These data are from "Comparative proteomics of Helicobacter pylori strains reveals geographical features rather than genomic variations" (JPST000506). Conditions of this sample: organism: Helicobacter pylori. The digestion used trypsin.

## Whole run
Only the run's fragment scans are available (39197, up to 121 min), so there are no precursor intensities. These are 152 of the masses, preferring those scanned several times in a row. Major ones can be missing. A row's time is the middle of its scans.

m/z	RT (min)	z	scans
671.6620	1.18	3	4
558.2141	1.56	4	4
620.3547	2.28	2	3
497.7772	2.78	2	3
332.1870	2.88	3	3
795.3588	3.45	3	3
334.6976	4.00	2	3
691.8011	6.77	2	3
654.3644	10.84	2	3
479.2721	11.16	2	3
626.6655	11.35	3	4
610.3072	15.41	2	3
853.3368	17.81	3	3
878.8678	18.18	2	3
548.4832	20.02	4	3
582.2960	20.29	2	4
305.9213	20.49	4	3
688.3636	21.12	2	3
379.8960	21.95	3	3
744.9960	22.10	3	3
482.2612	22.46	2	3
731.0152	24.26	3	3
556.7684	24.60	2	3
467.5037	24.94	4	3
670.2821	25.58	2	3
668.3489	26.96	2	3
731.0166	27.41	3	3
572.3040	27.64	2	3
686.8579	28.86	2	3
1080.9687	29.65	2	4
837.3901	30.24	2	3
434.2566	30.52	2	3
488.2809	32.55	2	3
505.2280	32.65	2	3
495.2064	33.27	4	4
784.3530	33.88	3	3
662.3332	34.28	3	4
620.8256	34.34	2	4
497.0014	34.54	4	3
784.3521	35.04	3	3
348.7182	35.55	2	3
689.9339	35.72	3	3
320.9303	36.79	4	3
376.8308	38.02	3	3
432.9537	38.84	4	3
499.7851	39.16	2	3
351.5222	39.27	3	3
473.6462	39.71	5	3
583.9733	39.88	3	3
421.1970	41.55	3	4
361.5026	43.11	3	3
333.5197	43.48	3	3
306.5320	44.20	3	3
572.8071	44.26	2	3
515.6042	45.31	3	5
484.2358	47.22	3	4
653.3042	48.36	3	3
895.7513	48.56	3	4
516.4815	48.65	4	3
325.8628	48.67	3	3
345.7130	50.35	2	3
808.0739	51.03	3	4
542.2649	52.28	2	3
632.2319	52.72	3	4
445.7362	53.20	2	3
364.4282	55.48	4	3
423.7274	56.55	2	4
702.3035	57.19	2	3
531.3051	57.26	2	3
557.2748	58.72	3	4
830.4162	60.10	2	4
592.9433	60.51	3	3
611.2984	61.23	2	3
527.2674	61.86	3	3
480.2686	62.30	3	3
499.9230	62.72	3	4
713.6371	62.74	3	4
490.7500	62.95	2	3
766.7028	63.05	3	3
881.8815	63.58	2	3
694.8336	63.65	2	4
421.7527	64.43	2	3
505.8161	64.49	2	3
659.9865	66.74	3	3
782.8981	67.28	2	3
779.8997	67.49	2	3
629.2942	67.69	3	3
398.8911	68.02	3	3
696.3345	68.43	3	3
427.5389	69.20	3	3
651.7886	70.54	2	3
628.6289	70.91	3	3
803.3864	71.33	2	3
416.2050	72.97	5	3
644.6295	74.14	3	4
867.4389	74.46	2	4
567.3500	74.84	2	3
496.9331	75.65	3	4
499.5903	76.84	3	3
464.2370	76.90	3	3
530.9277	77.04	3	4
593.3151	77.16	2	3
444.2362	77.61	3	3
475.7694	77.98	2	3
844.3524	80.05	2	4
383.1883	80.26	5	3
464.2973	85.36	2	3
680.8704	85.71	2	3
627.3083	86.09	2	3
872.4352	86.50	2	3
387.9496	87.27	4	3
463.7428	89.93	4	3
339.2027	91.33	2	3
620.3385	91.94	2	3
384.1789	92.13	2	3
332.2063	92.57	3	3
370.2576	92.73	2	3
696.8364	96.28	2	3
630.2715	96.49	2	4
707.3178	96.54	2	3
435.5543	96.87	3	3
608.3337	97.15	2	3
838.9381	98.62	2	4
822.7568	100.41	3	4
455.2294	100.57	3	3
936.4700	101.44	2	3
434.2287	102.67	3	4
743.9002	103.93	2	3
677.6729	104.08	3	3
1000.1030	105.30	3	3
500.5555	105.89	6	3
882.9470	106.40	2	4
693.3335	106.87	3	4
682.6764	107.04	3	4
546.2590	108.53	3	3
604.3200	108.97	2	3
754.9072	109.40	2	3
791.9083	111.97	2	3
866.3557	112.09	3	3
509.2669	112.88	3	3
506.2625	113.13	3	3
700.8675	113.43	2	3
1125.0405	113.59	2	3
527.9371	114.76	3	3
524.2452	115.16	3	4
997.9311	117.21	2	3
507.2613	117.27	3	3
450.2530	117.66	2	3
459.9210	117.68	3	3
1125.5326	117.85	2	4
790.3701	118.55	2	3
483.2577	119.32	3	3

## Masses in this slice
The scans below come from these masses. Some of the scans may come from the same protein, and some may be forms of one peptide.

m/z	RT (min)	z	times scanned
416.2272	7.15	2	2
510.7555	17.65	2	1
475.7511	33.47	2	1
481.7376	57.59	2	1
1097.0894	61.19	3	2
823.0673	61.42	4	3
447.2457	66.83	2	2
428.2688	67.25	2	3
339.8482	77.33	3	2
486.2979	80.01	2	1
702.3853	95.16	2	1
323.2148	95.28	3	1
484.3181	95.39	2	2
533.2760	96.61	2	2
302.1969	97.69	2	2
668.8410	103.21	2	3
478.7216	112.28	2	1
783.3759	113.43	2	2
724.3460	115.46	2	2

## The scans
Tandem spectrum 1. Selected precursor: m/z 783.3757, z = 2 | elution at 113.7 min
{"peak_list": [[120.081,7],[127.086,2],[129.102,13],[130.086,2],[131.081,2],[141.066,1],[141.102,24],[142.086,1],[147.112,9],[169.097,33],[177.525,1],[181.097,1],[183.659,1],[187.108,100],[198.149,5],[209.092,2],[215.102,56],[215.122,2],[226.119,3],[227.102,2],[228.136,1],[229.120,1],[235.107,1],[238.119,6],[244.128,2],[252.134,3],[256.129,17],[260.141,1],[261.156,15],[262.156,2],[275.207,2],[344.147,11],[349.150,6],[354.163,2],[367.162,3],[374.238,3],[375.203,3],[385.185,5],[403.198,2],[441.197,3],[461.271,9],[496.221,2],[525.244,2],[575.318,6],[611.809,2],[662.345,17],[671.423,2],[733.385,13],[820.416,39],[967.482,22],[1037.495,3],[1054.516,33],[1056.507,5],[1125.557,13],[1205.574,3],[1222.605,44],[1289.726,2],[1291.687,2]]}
Candidate sequences:
#1 DVEPASFSASNSINK	99%
Protein: Chemotaxis protein CheV3 (cheV3, O25154)
What each peak is:
mz,ion
147.112,y1+
261.156,y2+
374.238,y3+
461.271,y4+
575.318,y5+
662.345,y6+
733.385,y7+
820.416,y8+
967.482,y9+
1054.516,y10+
1125.557,y11+
1222.605,y12+
611.809,y12++
215.102,b2+
344.147,b3+
441.197,b4+
129.102,y1-H2O+
130.086,y1-NH3+
244.128,y2-NH3+
1037.495,y10-NH3+
1205.574,y12-NH3+
187.108,a2+
141.102,int PA-CO
169.097,int PA
209.092,int EP-H2O
227.102,int EP
228.136,int IN
229.120,int VE
235.107,int SF
238.119,int PAS-H2O
256.129,int PAS
403.198,int PASF
120.081,Imm-F

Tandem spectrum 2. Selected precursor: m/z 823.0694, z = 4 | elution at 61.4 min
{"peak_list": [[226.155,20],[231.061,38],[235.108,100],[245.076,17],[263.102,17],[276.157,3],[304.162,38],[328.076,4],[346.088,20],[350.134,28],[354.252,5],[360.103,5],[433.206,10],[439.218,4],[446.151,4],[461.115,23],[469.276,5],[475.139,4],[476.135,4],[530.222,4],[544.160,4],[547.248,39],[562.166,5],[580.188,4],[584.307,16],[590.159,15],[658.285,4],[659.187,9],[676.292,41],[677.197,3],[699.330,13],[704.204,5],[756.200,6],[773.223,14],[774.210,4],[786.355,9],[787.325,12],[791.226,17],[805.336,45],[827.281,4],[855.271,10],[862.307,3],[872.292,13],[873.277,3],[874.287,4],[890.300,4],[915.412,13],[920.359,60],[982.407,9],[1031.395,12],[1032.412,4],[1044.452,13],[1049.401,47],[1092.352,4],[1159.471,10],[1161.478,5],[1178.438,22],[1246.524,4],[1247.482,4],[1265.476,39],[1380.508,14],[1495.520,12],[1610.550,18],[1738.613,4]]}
Candidate sequences:
#1 SFDDDDENSVSDPKKDDDSEEDEENEER	99%
Protein: RNA polymerase sigma factor RpoD (rpoD, Q9ZMY3)
What each peak is:
mz,ion
304.162,y2+
433.206,y3+
547.248,y4+
676.292,y5+
805.336,y6+
920.359,y7+
1049.401,y8+
1178.438,y9+
1265.476,y10+
1380.508,y11+
1495.520,y12+
1610.550,y13+
982.407,y16++
235.108,b2+
350.134,b3+
580.188,b5+
530.222,y4-NH3+
658.285,y5-H2O+
787.325,y6-H2O+
1031.395,y8-H2O+
1247.482,y10-H2O+
677.197,b6-H2O+
226.155,int PK
231.061,int DD
245.076,int DE
263.102,int FD
346.088,int DDD
354.252,int PKK
360.103,int DDE
446.151,int DENS
461.115,int DDDD
469.276,int DPKK
584.307,int PKKDD
699.330,int PKKDDD

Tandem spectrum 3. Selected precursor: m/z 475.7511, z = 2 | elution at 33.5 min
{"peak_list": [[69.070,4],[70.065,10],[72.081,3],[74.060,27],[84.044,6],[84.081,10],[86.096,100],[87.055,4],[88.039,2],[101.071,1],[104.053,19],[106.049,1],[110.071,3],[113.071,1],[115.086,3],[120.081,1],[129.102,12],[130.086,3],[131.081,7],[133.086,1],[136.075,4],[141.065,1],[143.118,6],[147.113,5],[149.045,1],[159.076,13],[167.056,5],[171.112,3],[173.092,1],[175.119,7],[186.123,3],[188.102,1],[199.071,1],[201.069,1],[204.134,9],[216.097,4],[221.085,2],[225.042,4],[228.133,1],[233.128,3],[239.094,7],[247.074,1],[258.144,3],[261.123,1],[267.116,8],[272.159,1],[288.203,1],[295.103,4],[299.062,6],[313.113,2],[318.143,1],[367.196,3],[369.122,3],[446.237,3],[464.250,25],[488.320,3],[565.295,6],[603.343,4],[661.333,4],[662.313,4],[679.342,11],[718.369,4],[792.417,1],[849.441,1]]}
Candidate sequences:
#1 TGINTPYGK	99%
Protein: 3-dehydroquinate synthase (aroB, P56081)
What each peak is:
mz,ion
147.113,y1+
204.134,y2+
367.196,y3+
464.250,y4+
565.295,y5+
679.342,y6+
792.417,y7+
849.441,y8+
159.076,b2+
272.159,b3+
129.102,y1-H2O+
130.086,y1-NH3+
186.123,y2-H2O+
446.237,y4-H2O+
661.333,y6-H2O+
662.313,y6-NH3+
141.065,b2-H2O+
74.060,a1+
131.081,a2+
143.118,int GI-CO
171.112,int GI
188.102,int NT-CO
216.097,int NT
228.133,int IN
233.128,int PY-CO
261.123,int PY
318.143,int PYG
70.065,Imm-P
84.081,Imm-K-NH3
86.096,Imm-L/I
87.055,Imm-N
136.075,Imm-Y

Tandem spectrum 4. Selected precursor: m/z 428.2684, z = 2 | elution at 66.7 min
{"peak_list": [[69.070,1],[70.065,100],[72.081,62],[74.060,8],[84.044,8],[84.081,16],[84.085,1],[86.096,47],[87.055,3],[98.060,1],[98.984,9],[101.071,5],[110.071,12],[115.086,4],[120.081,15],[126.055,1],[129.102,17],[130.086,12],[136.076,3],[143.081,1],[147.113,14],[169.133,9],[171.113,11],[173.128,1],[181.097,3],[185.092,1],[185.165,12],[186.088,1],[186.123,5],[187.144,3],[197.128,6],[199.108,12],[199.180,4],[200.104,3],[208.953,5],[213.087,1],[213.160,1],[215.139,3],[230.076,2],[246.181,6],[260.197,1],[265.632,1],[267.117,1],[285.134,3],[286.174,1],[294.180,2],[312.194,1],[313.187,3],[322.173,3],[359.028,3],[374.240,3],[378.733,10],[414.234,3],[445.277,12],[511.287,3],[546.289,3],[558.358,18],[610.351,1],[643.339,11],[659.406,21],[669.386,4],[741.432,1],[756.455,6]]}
Candidate sequences:
#1 VPTLAQVK	99%
Protein: a variant or close relative of RNA polymerase sigma factor RpoD (rpoD, Q9ZMY3)
What each peak is:
mz,ion
147.113,y1+
246.181,y2+
374.240,y3+
445.277,y4+
558.358,y5+
659.406,y6+
756.455,y7+
378.733,y7++
197.128,b2+
610.351,b6+
129.102,y1-H2O+
130.086,y1-NH3+
169.133,a2+
171.113,int PT-CO
181.097,int PT-H2O
187.144,int TL-CO
199.108,int PT
200.104,int AQ
215.139,int TL
286.174,int TLA
313.187,int LAQ
414.234,int TLAQ
511.287,int PTLAQ
70.065,Imm-P
72.081,Imm-V
74.060,Imm-T
84.044,Imm-Q-NH3
84.081,Imm-K-NH3
86.096,Imm-L/I
101.071,Imm-Q

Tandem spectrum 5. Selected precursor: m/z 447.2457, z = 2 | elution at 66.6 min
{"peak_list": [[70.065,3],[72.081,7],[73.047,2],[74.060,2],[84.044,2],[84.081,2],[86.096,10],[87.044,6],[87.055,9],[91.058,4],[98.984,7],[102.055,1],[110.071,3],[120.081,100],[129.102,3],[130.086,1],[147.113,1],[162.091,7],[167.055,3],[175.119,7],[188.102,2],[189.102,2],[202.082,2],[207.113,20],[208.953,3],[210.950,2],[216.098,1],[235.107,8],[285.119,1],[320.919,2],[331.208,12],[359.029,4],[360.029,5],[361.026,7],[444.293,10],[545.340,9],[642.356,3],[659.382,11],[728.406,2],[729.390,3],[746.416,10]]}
Candidate sequences:
#1 FSNTLGVR	99%
Protein: Flagellin B (flaB, Q07911)
What each peak is:
mz,ion
175.119,y1+
331.208,y3+
444.293,y4+
545.340,y5+
659.382,y6+
746.416,y7+
235.107,b2+
642.356,y6-NH3+
728.406,y7-H2O+
729.390,y7-NH3+
207.113,a2+
188.102,int NT-CO
202.082,int SN
216.098,int NT
72.081,Imm-V
74.060,Imm-T
86.096,Imm-L/I
87.055,Imm-N
120.081,Imm-F

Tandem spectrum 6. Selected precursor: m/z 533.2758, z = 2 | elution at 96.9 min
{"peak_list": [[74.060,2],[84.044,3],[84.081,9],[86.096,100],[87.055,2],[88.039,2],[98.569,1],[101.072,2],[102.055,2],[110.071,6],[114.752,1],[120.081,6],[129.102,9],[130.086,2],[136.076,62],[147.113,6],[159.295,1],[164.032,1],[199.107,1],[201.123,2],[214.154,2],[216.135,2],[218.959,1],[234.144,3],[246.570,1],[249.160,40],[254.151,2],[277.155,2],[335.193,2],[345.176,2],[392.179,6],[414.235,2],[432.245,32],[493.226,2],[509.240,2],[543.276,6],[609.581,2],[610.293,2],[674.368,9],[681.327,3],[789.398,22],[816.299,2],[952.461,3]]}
Candidate sequences:
#1 LYDLEPTSK	99%
Protein: RNA polymerase sigma factor RpoD (rpoD, Q9ZMY3)
What each peak is:
mz,ion
147.113,y1+
234.144,y2+
335.193,y3+
432.245,y4+
674.368,y6+
789.398,y7+
952.461,y8+
277.155,b2+
392.179,b3+
129.102,y1-H2O+
130.086,y1-NH3+
216.135,y2-H2O+
414.235,y4-H2O+
543.276,y5-H2O+
249.160,a2+
199.107,int PT
74.060,Imm-T
84.044,Imm-E-H2O
84.081,Imm-K-NH3
86.096,Imm-L/I
88.039,Imm-D
102.055,Imm-E
136.076,Imm-Y

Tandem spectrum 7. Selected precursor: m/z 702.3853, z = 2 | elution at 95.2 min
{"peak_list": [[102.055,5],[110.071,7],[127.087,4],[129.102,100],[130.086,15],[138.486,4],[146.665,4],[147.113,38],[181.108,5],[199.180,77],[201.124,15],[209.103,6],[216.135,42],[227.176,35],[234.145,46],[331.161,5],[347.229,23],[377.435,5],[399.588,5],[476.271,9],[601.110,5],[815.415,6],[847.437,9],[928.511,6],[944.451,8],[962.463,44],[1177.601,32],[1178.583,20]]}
Candidate sequences:
#1 LLSKDEEIELSK	99%
Protein: RNA polymerase sigma factor RpoD (rpoD, Q9ZMY3)
What each peak is:
mz,ion
147.113,y1+
234.145,y2+
347.229,y3+
476.271,y4+
847.437,y7+
962.463,y8+
1177.601,y10+
227.176,b2+
815.415,b7+
129.102,y1-H2O+
130.086,y1-NH3+
216.135,y2-H2O+
944.451,y8-H2O+
199.180,a2+
201.124,int LS
331.161,int SKD
102.055,Imm-E

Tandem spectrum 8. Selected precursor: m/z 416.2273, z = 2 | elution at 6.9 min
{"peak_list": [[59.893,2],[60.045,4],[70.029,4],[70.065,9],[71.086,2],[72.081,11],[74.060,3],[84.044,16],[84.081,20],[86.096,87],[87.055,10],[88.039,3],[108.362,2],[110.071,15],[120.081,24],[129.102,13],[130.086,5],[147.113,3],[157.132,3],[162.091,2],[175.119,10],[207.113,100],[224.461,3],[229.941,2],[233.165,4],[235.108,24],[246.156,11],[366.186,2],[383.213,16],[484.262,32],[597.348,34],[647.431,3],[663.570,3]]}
Candidate sequences:
#1 SFLTHAR	99%
Protein: Probable nicotinate-nucleotide pyrophosphorylase [carboxylating] (nadC, Q9ZJN2)
What each peak is:
mz,ion
175.119,y1+
246.156,y2+
383.213,y3+
484.262,y4+
597.348,y5+
235.108,b2+
366.186,y3-NH3+
60.045,a1+
207.113,a2+
74.060,Imm-T
86.096,Imm-L/I
110.071,Imm-H
120.081,Imm-F

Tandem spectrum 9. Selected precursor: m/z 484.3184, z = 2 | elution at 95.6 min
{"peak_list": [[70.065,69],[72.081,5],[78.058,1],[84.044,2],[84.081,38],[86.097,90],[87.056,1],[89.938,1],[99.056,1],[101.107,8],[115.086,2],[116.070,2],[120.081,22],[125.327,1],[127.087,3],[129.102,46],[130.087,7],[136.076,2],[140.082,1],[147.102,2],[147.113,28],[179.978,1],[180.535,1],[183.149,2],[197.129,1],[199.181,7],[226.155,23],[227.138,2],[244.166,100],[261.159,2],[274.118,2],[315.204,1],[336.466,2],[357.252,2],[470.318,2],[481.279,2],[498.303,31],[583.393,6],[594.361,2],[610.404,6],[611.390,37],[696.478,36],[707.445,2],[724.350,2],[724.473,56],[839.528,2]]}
Candidate sequences:
#1 RLVEILPK	95%
Protein: Deoxyribonuclease YcfH (ycfH, A0AAD1DDE2)
What each peak is:
mz,ion
147.113,y1+
244.166,y2+
357.252,y3+
498.303,b4+
611.390,b5+
724.473,b6+
129.102,y1-H2O+
130.087,y1-NH3+
226.155,y2-H2O+
227.138,y2-NH3+
481.279,b4-NH3+
594.361,b5-NH3+
707.445,b6-NH3+
583.393,a5+
696.478,a6+
70.065,Imm-P
72.081,Imm-V
84.044,Imm-E-H2O
84.081,Imm-K-NH3
86.097,Imm-L/I
101.107,Imm-K

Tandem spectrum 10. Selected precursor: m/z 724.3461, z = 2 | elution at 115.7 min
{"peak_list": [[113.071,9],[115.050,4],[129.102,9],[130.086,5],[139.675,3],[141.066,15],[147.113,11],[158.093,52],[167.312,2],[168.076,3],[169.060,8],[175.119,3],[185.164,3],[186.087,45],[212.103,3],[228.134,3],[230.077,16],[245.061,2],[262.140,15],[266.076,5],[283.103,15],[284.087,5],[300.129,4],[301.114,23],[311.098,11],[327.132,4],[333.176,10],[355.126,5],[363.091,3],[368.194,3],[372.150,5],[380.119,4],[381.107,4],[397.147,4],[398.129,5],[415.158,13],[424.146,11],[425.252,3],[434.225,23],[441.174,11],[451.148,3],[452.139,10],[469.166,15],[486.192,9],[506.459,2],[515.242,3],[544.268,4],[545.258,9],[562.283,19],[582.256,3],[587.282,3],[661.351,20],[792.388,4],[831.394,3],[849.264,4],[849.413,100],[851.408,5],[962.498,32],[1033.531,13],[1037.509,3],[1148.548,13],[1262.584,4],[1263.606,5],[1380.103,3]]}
Candidate sequences:
#1 NANDAIGMVQTADK	99%
Protein: Flagellin B (flaB, Q07911)
What each peak is:
mz,ion
147.113,y1+
262.140,y2+
333.176,y3+
434.225,y4+
562.283,y5+
661.351,y6+
792.388,y7+
849.413,y8+
962.498,y9+
1033.531,y10+
1148.548,y11+
186.087,b2+
300.129,b3+
415.158,b4+
486.192,b5+
129.102,y1-H2O+
130.086,y1-NH3+
544.268,y5-H2O+
545.258,y5-NH3+
831.394,y8-H2O+
168.076,b2-H2O+
169.060,b2-NH3+
283.103,b3-NH3+
397.147,b4-H2O+
398.129,b4-NH3+
469.166,b5-NH3+
582.256,b6-NH3+
158.093,a2+
228.134,int VQ
230.077,int ND
301.114,int AND
372.150,int ANDA

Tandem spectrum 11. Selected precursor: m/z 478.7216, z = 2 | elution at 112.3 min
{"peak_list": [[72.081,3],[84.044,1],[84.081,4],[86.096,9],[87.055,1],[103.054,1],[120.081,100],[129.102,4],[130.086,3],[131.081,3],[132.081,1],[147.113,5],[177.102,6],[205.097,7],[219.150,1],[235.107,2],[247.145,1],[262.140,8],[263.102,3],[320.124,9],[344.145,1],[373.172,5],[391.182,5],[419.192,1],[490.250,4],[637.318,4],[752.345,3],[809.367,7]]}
Candidate sequences:
#1 FGDFVEDK	99%
Protein: RNA polymerase sigma factor RpoD (rpoD, Q9ZMY3)
What each peak is:
mz,ion
147.113,y1+
262.140,y2+
391.182,y3+
490.250,y4+
637.318,y5+
752.345,y6+
809.367,y7+
205.097,b2+
320.124,b3+
129.102,y1-H2O+
130.086,y1-NH3+
373.172,y3-H2O+
177.102,a2+
219.150,int FV-CO
235.107,int DF-CO
247.145,int FV
263.102,int DF
344.145,int VED
419.192,int GDFV
72.081,Imm-V
84.044,Imm-E-H2O
84.081,Imm-K-NH3
120.081,Imm-F

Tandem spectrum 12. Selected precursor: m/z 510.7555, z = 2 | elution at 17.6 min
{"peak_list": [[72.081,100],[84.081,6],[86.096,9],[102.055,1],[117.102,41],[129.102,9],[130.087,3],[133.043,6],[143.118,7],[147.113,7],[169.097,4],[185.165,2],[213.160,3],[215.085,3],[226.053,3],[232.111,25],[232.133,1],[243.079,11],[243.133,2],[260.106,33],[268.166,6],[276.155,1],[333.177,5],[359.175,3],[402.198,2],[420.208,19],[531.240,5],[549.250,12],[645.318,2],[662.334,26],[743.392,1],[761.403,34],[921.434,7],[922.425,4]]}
Candidate sequences:
#1 VC[+57.0215]VIESGEK	99%
Protein: 3-dehydroquinate synthase (aroB, P56081)
What each peak is:
mz,ion
147.113,y1+
276.155,y2+
333.177,y3+
420.208,y4+
549.250,y5+
662.334,y6+
761.403,y7+
921.434,y8+
260.106,b2+
359.175,b3+
129.102,y1-H2O+
130.087,y1-NH3+
402.198,y4-H2O+
531.240,y5-H2O+
743.392,y7-H2O+
232.111,a2+
185.165,int VI-CO
213.160,int VI
243.133,int IE
72.081,Imm-V
84.081,Imm-K-NH3
86.096,Imm-L/I
102.055,Imm-E
133.043,Imm-C(cam)

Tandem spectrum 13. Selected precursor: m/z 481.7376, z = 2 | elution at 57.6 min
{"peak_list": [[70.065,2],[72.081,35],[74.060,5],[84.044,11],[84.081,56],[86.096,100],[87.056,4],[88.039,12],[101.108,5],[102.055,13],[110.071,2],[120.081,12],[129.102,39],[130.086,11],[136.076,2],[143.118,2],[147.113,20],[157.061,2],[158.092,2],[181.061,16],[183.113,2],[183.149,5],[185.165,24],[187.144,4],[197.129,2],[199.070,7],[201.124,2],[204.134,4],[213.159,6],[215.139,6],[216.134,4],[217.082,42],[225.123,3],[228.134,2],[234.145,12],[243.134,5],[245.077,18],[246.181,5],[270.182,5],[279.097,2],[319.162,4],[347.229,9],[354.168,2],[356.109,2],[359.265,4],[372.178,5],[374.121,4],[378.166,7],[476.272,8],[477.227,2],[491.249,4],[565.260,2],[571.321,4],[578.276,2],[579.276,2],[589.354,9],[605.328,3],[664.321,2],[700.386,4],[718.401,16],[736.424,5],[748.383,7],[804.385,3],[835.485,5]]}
Relative to scan 7, the neutral mass is about 441.30 Da lighter. Recurring here: scan 7's y1+, y2+, y3+ and y4+. Moved by the same mass: scan 7's b7+ to 374.121 (b3+ here).
Candidate sequences:
#1 DEEIELSK	99%
Protein: RNA polymerase sigma factor RpoD (rpoD, Q9ZMY3)
What each peak is:
mz,ion
147.113,y1+
234.145,y2+
347.229,y3+
476.272,y4+
589.354,y5+
718.401,y6+
245.077,b2+
374.121,b3+
129.102,y1-H2O+
130.086,y1-NH3+
216.134,y2-H2O+
700.386,y6-H2O+
356.109,b3-H2O+
88.039,a1+
217.082,a2+
183.113,int LS-H2O
201.124,int LS
215.139,int EI-CO
225.123,int EI-H2O
243.134,int EI
354.168,int EEI-H2O
372.178,int EEI
84.044,Imm-E-H2O
84.081,Imm-K-NH3
86.096,Imm-L/I
101.108,Imm-K
102.055,Imm-E

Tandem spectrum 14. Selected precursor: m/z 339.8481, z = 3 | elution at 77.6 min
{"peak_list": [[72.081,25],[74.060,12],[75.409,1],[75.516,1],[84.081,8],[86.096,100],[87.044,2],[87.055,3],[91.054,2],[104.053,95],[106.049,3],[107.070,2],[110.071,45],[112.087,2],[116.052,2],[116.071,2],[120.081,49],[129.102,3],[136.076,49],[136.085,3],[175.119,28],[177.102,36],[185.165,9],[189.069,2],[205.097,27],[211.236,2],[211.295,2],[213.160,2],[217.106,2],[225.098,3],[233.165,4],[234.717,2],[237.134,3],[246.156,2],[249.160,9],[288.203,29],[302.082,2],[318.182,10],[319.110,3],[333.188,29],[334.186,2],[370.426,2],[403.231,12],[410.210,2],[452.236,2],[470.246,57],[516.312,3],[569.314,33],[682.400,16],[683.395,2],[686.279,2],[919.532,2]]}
Candidate sequences:
#1 MGFLVHSAR	99%
Protein: Chemotaxis protein CheV3 (cheV3, O25154)
What each peak is:
mz,ion
175.119,y1+
246.156,y2+
333.188,y3+
470.246,y4+
569.314,y5+
682.400,y6+
189.069,b2+
452.236,y4-H2O+
177.102,int GF-CO
185.165,int LV-CO
205.097,int GF
213.160,int LV
225.098,int HS
237.134,int VH
318.182,int GFL
72.081,Imm-V
86.096,Imm-L/I
104.053,Imm-M
110.071,Imm-H
112.087,Imm-R-NH3
120.081,Imm-F

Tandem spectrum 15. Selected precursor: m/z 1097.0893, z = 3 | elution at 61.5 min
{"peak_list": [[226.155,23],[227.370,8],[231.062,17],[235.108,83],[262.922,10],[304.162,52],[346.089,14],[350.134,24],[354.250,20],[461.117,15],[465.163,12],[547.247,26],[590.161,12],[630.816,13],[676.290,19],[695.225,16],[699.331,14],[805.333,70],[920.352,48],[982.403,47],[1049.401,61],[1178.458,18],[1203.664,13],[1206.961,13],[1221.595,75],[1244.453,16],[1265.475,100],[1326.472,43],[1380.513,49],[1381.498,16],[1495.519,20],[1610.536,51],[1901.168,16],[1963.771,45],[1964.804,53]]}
Same neutral mass as scan 2, at another charge and at about the same time. Recurring here: that scan's y7+, y8+, y9+, y10+, y11+, y12+, y13+ and y16++.
Candidate sequences:
#1 SFDDDDENSVSDPKKDDDSEEDEENEER	99%
Protein: RNA polymerase sigma factor RpoD (rpoD, Q9ZMY3)
What each peak is:
mz,ion
304.162,y2+
547.247,y4+
676.290,y5+
805.333,y6+
920.352,y7+
1049.401,y8+
1178.458,y9+
1265.475,y10+
1380.513,y11+
1495.519,y12+
1610.536,y13+
1963.771,y16+
982.403,y16++
235.108,b2+
350.134,b3+
465.163,b4+
695.225,b6+
1326.472,b12+
226.155,int PK
231.062,int DD
346.089,int DDD
354.250,int PKK
461.117,int DDDD
699.331,int PKKDDD

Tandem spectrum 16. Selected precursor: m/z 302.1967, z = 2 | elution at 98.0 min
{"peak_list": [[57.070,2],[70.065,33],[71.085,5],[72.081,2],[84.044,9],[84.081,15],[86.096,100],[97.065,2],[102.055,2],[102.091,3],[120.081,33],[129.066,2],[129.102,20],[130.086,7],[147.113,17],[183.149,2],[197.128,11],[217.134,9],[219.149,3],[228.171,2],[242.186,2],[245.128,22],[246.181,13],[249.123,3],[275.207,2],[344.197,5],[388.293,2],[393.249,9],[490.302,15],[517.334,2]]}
Candidate sequences: no peptide assigned

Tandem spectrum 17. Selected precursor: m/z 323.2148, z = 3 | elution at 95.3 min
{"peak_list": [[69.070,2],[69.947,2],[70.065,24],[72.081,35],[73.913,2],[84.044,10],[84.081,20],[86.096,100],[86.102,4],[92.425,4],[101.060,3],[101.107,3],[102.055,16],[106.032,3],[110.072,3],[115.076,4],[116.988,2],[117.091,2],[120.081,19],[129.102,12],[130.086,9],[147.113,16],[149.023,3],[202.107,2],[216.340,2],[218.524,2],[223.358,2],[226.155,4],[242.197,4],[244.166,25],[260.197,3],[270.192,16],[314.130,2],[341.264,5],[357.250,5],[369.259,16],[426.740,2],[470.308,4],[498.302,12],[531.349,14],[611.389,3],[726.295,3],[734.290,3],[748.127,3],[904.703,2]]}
The same neutral mass as scan 9, in a different charge state and at about the same time. Recurring here: that scan's b4+, b5+, y1+, y2+ and y3+.
Candidate sequences:
#1 RLVEILPK	99%
Protein: Deoxyribonuclease YcfH (ycfH, A0AAD1DDE2)
What each peak is:
mz,ion
147.113,y1+
244.166,y2+
357.250,y3+
270.192,b2+
369.259,b3+
498.302,b4+
611.389,b5+
129.102,y1-H2O+
130.086,y1-NH3+
226.155,y2-H2O+
242.197,a2+
341.264,a3+
470.308,a4+
70.065,Imm-P
72.081,Imm-V
84.044,Imm-E-H2O
84.081,Imm-K-NH3
86.096,Imm-L/I
101.107,Imm-K
102.055,Imm-E

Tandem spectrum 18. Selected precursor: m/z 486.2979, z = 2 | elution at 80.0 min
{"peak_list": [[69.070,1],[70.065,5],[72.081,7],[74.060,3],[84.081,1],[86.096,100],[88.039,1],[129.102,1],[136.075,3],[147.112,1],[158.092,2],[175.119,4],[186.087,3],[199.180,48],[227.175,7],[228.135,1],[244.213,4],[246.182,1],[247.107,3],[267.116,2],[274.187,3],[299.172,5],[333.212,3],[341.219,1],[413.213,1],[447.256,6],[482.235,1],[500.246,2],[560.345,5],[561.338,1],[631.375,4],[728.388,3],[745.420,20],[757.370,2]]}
Candidate sequences:
#1 LINAINSVK	99%
Protein: a variant or close relative of Flagellin B (flaB, Q07911)
What each peak is:
mz,ion
147.112,y1+
246.182,y2+
333.212,y3+
447.256,y4+
560.345,y5+
631.375,y6+
745.420,y7+
227.175,b2+
341.219,b3+
129.102,y1-H2O+
728.388,y7-NH3+
199.180,a2+
158.092,int NA-CO
186.087,int NA
228.135,int IN
299.172,int INA
413.213,int NAIN
72.081,Imm-V
84.081,Imm-K-NH3
86.096,Imm-L/I

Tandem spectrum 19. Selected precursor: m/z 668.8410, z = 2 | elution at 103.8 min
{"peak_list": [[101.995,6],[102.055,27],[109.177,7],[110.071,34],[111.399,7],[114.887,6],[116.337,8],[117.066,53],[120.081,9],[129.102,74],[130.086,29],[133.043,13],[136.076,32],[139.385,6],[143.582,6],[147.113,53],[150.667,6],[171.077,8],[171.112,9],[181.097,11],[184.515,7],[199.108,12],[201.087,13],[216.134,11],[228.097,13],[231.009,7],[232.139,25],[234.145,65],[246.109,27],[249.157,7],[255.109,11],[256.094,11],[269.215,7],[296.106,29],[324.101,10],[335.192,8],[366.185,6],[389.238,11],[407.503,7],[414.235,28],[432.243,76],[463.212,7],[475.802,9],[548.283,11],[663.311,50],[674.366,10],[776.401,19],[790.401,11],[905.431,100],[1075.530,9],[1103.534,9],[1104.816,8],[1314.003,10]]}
Compared with scan 6, the neutral mass is about 271.13 Da heavier. Shared peaks include that scan's y1+, y2+, y3+, y4+ and y6+. Moved by the same mass: scan 6's b2+ to 548.283 (b4+ here), b3+ to 663.311 (b5+ here).
Candidate sequences:
#1 DRLYDLEPTSK	99%
Protein: RNA polymerase sigma factor RpoD (rpoD, Q9ZMY3)
What each peak is:
mz,ion
147.113,y1+
234.145,y2+
335.192,y3+
432.243,y4+
674.366,y6+
548.283,b4+
663.311,b5+
776.401,b6+
905.431,b7+
1103.534,b9+
129.102,y1-H2O+
130.086,y1-NH3+
216.134,y2-H2O+
414.235,y4-H2O+
255.109,b2-NH3+
171.112,int PT-CO
181.097,int PT-H2O
199.108,int PT
102.055,Imm-E
136.076,Imm-Y

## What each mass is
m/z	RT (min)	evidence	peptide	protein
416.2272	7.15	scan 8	SFLTHAR	nadC
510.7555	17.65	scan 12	VC[+57.0215]VIESGEK	aroB
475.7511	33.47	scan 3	TGINTPYGK	aroB
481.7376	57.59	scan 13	DEEIELSK	rpoD
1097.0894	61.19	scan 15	SFDDDDENSVSDPKKDDDSEEDEENEER	rpoD
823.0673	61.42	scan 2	SFDDDDENSVSDPKKDDDSEEDEENEER	rpoD
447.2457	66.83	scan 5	FSNTLGVR	flaB
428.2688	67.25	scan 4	VPTLAQVK	a variant or close relative of rpoD
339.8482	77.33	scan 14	MGFLVHSAR	cheV3
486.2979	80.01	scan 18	LINAINSVK	a variant or close relative of flaB
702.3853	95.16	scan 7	LLSKDEEIELSK	rpoD
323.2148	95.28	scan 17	RLVEILPK	ycfH
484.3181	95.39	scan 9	RLVEILPK	ycfH
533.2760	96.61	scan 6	LYDLEPTSK	rpoD
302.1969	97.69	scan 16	unknown	-
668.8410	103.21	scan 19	DRLYDLEPTSK	rpoD
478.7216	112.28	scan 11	FGDFVEDK	rpoD
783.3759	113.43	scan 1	DVEPASFSASNSINK	cheV3
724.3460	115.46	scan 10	NANDAIGMVQTADK	flaB

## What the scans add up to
- Scans 1 and 14: 2 peptides of Chemotaxis protein CheV3 (cheV3, O25154). These scans cover residues 104-112 and 121-135 of its 311 residues.
- Scans 2, 4, 6, 7, 11, 13, 15 and 19: 7 peptides of RNA polymerase sigma factor RpoD (rpoD, Q9ZMY3) or of its close relatives.
- Scans 3 and 12: 2 peptides of 3-dehydroquinate synthase (aroB, P56081). These scans cover residues 56-64 and 133-141 of its 343 residues.
- Scans 5, 10 and 18: 3 peptides of Flagellin B (flaB, Q07911) or of its close relatives.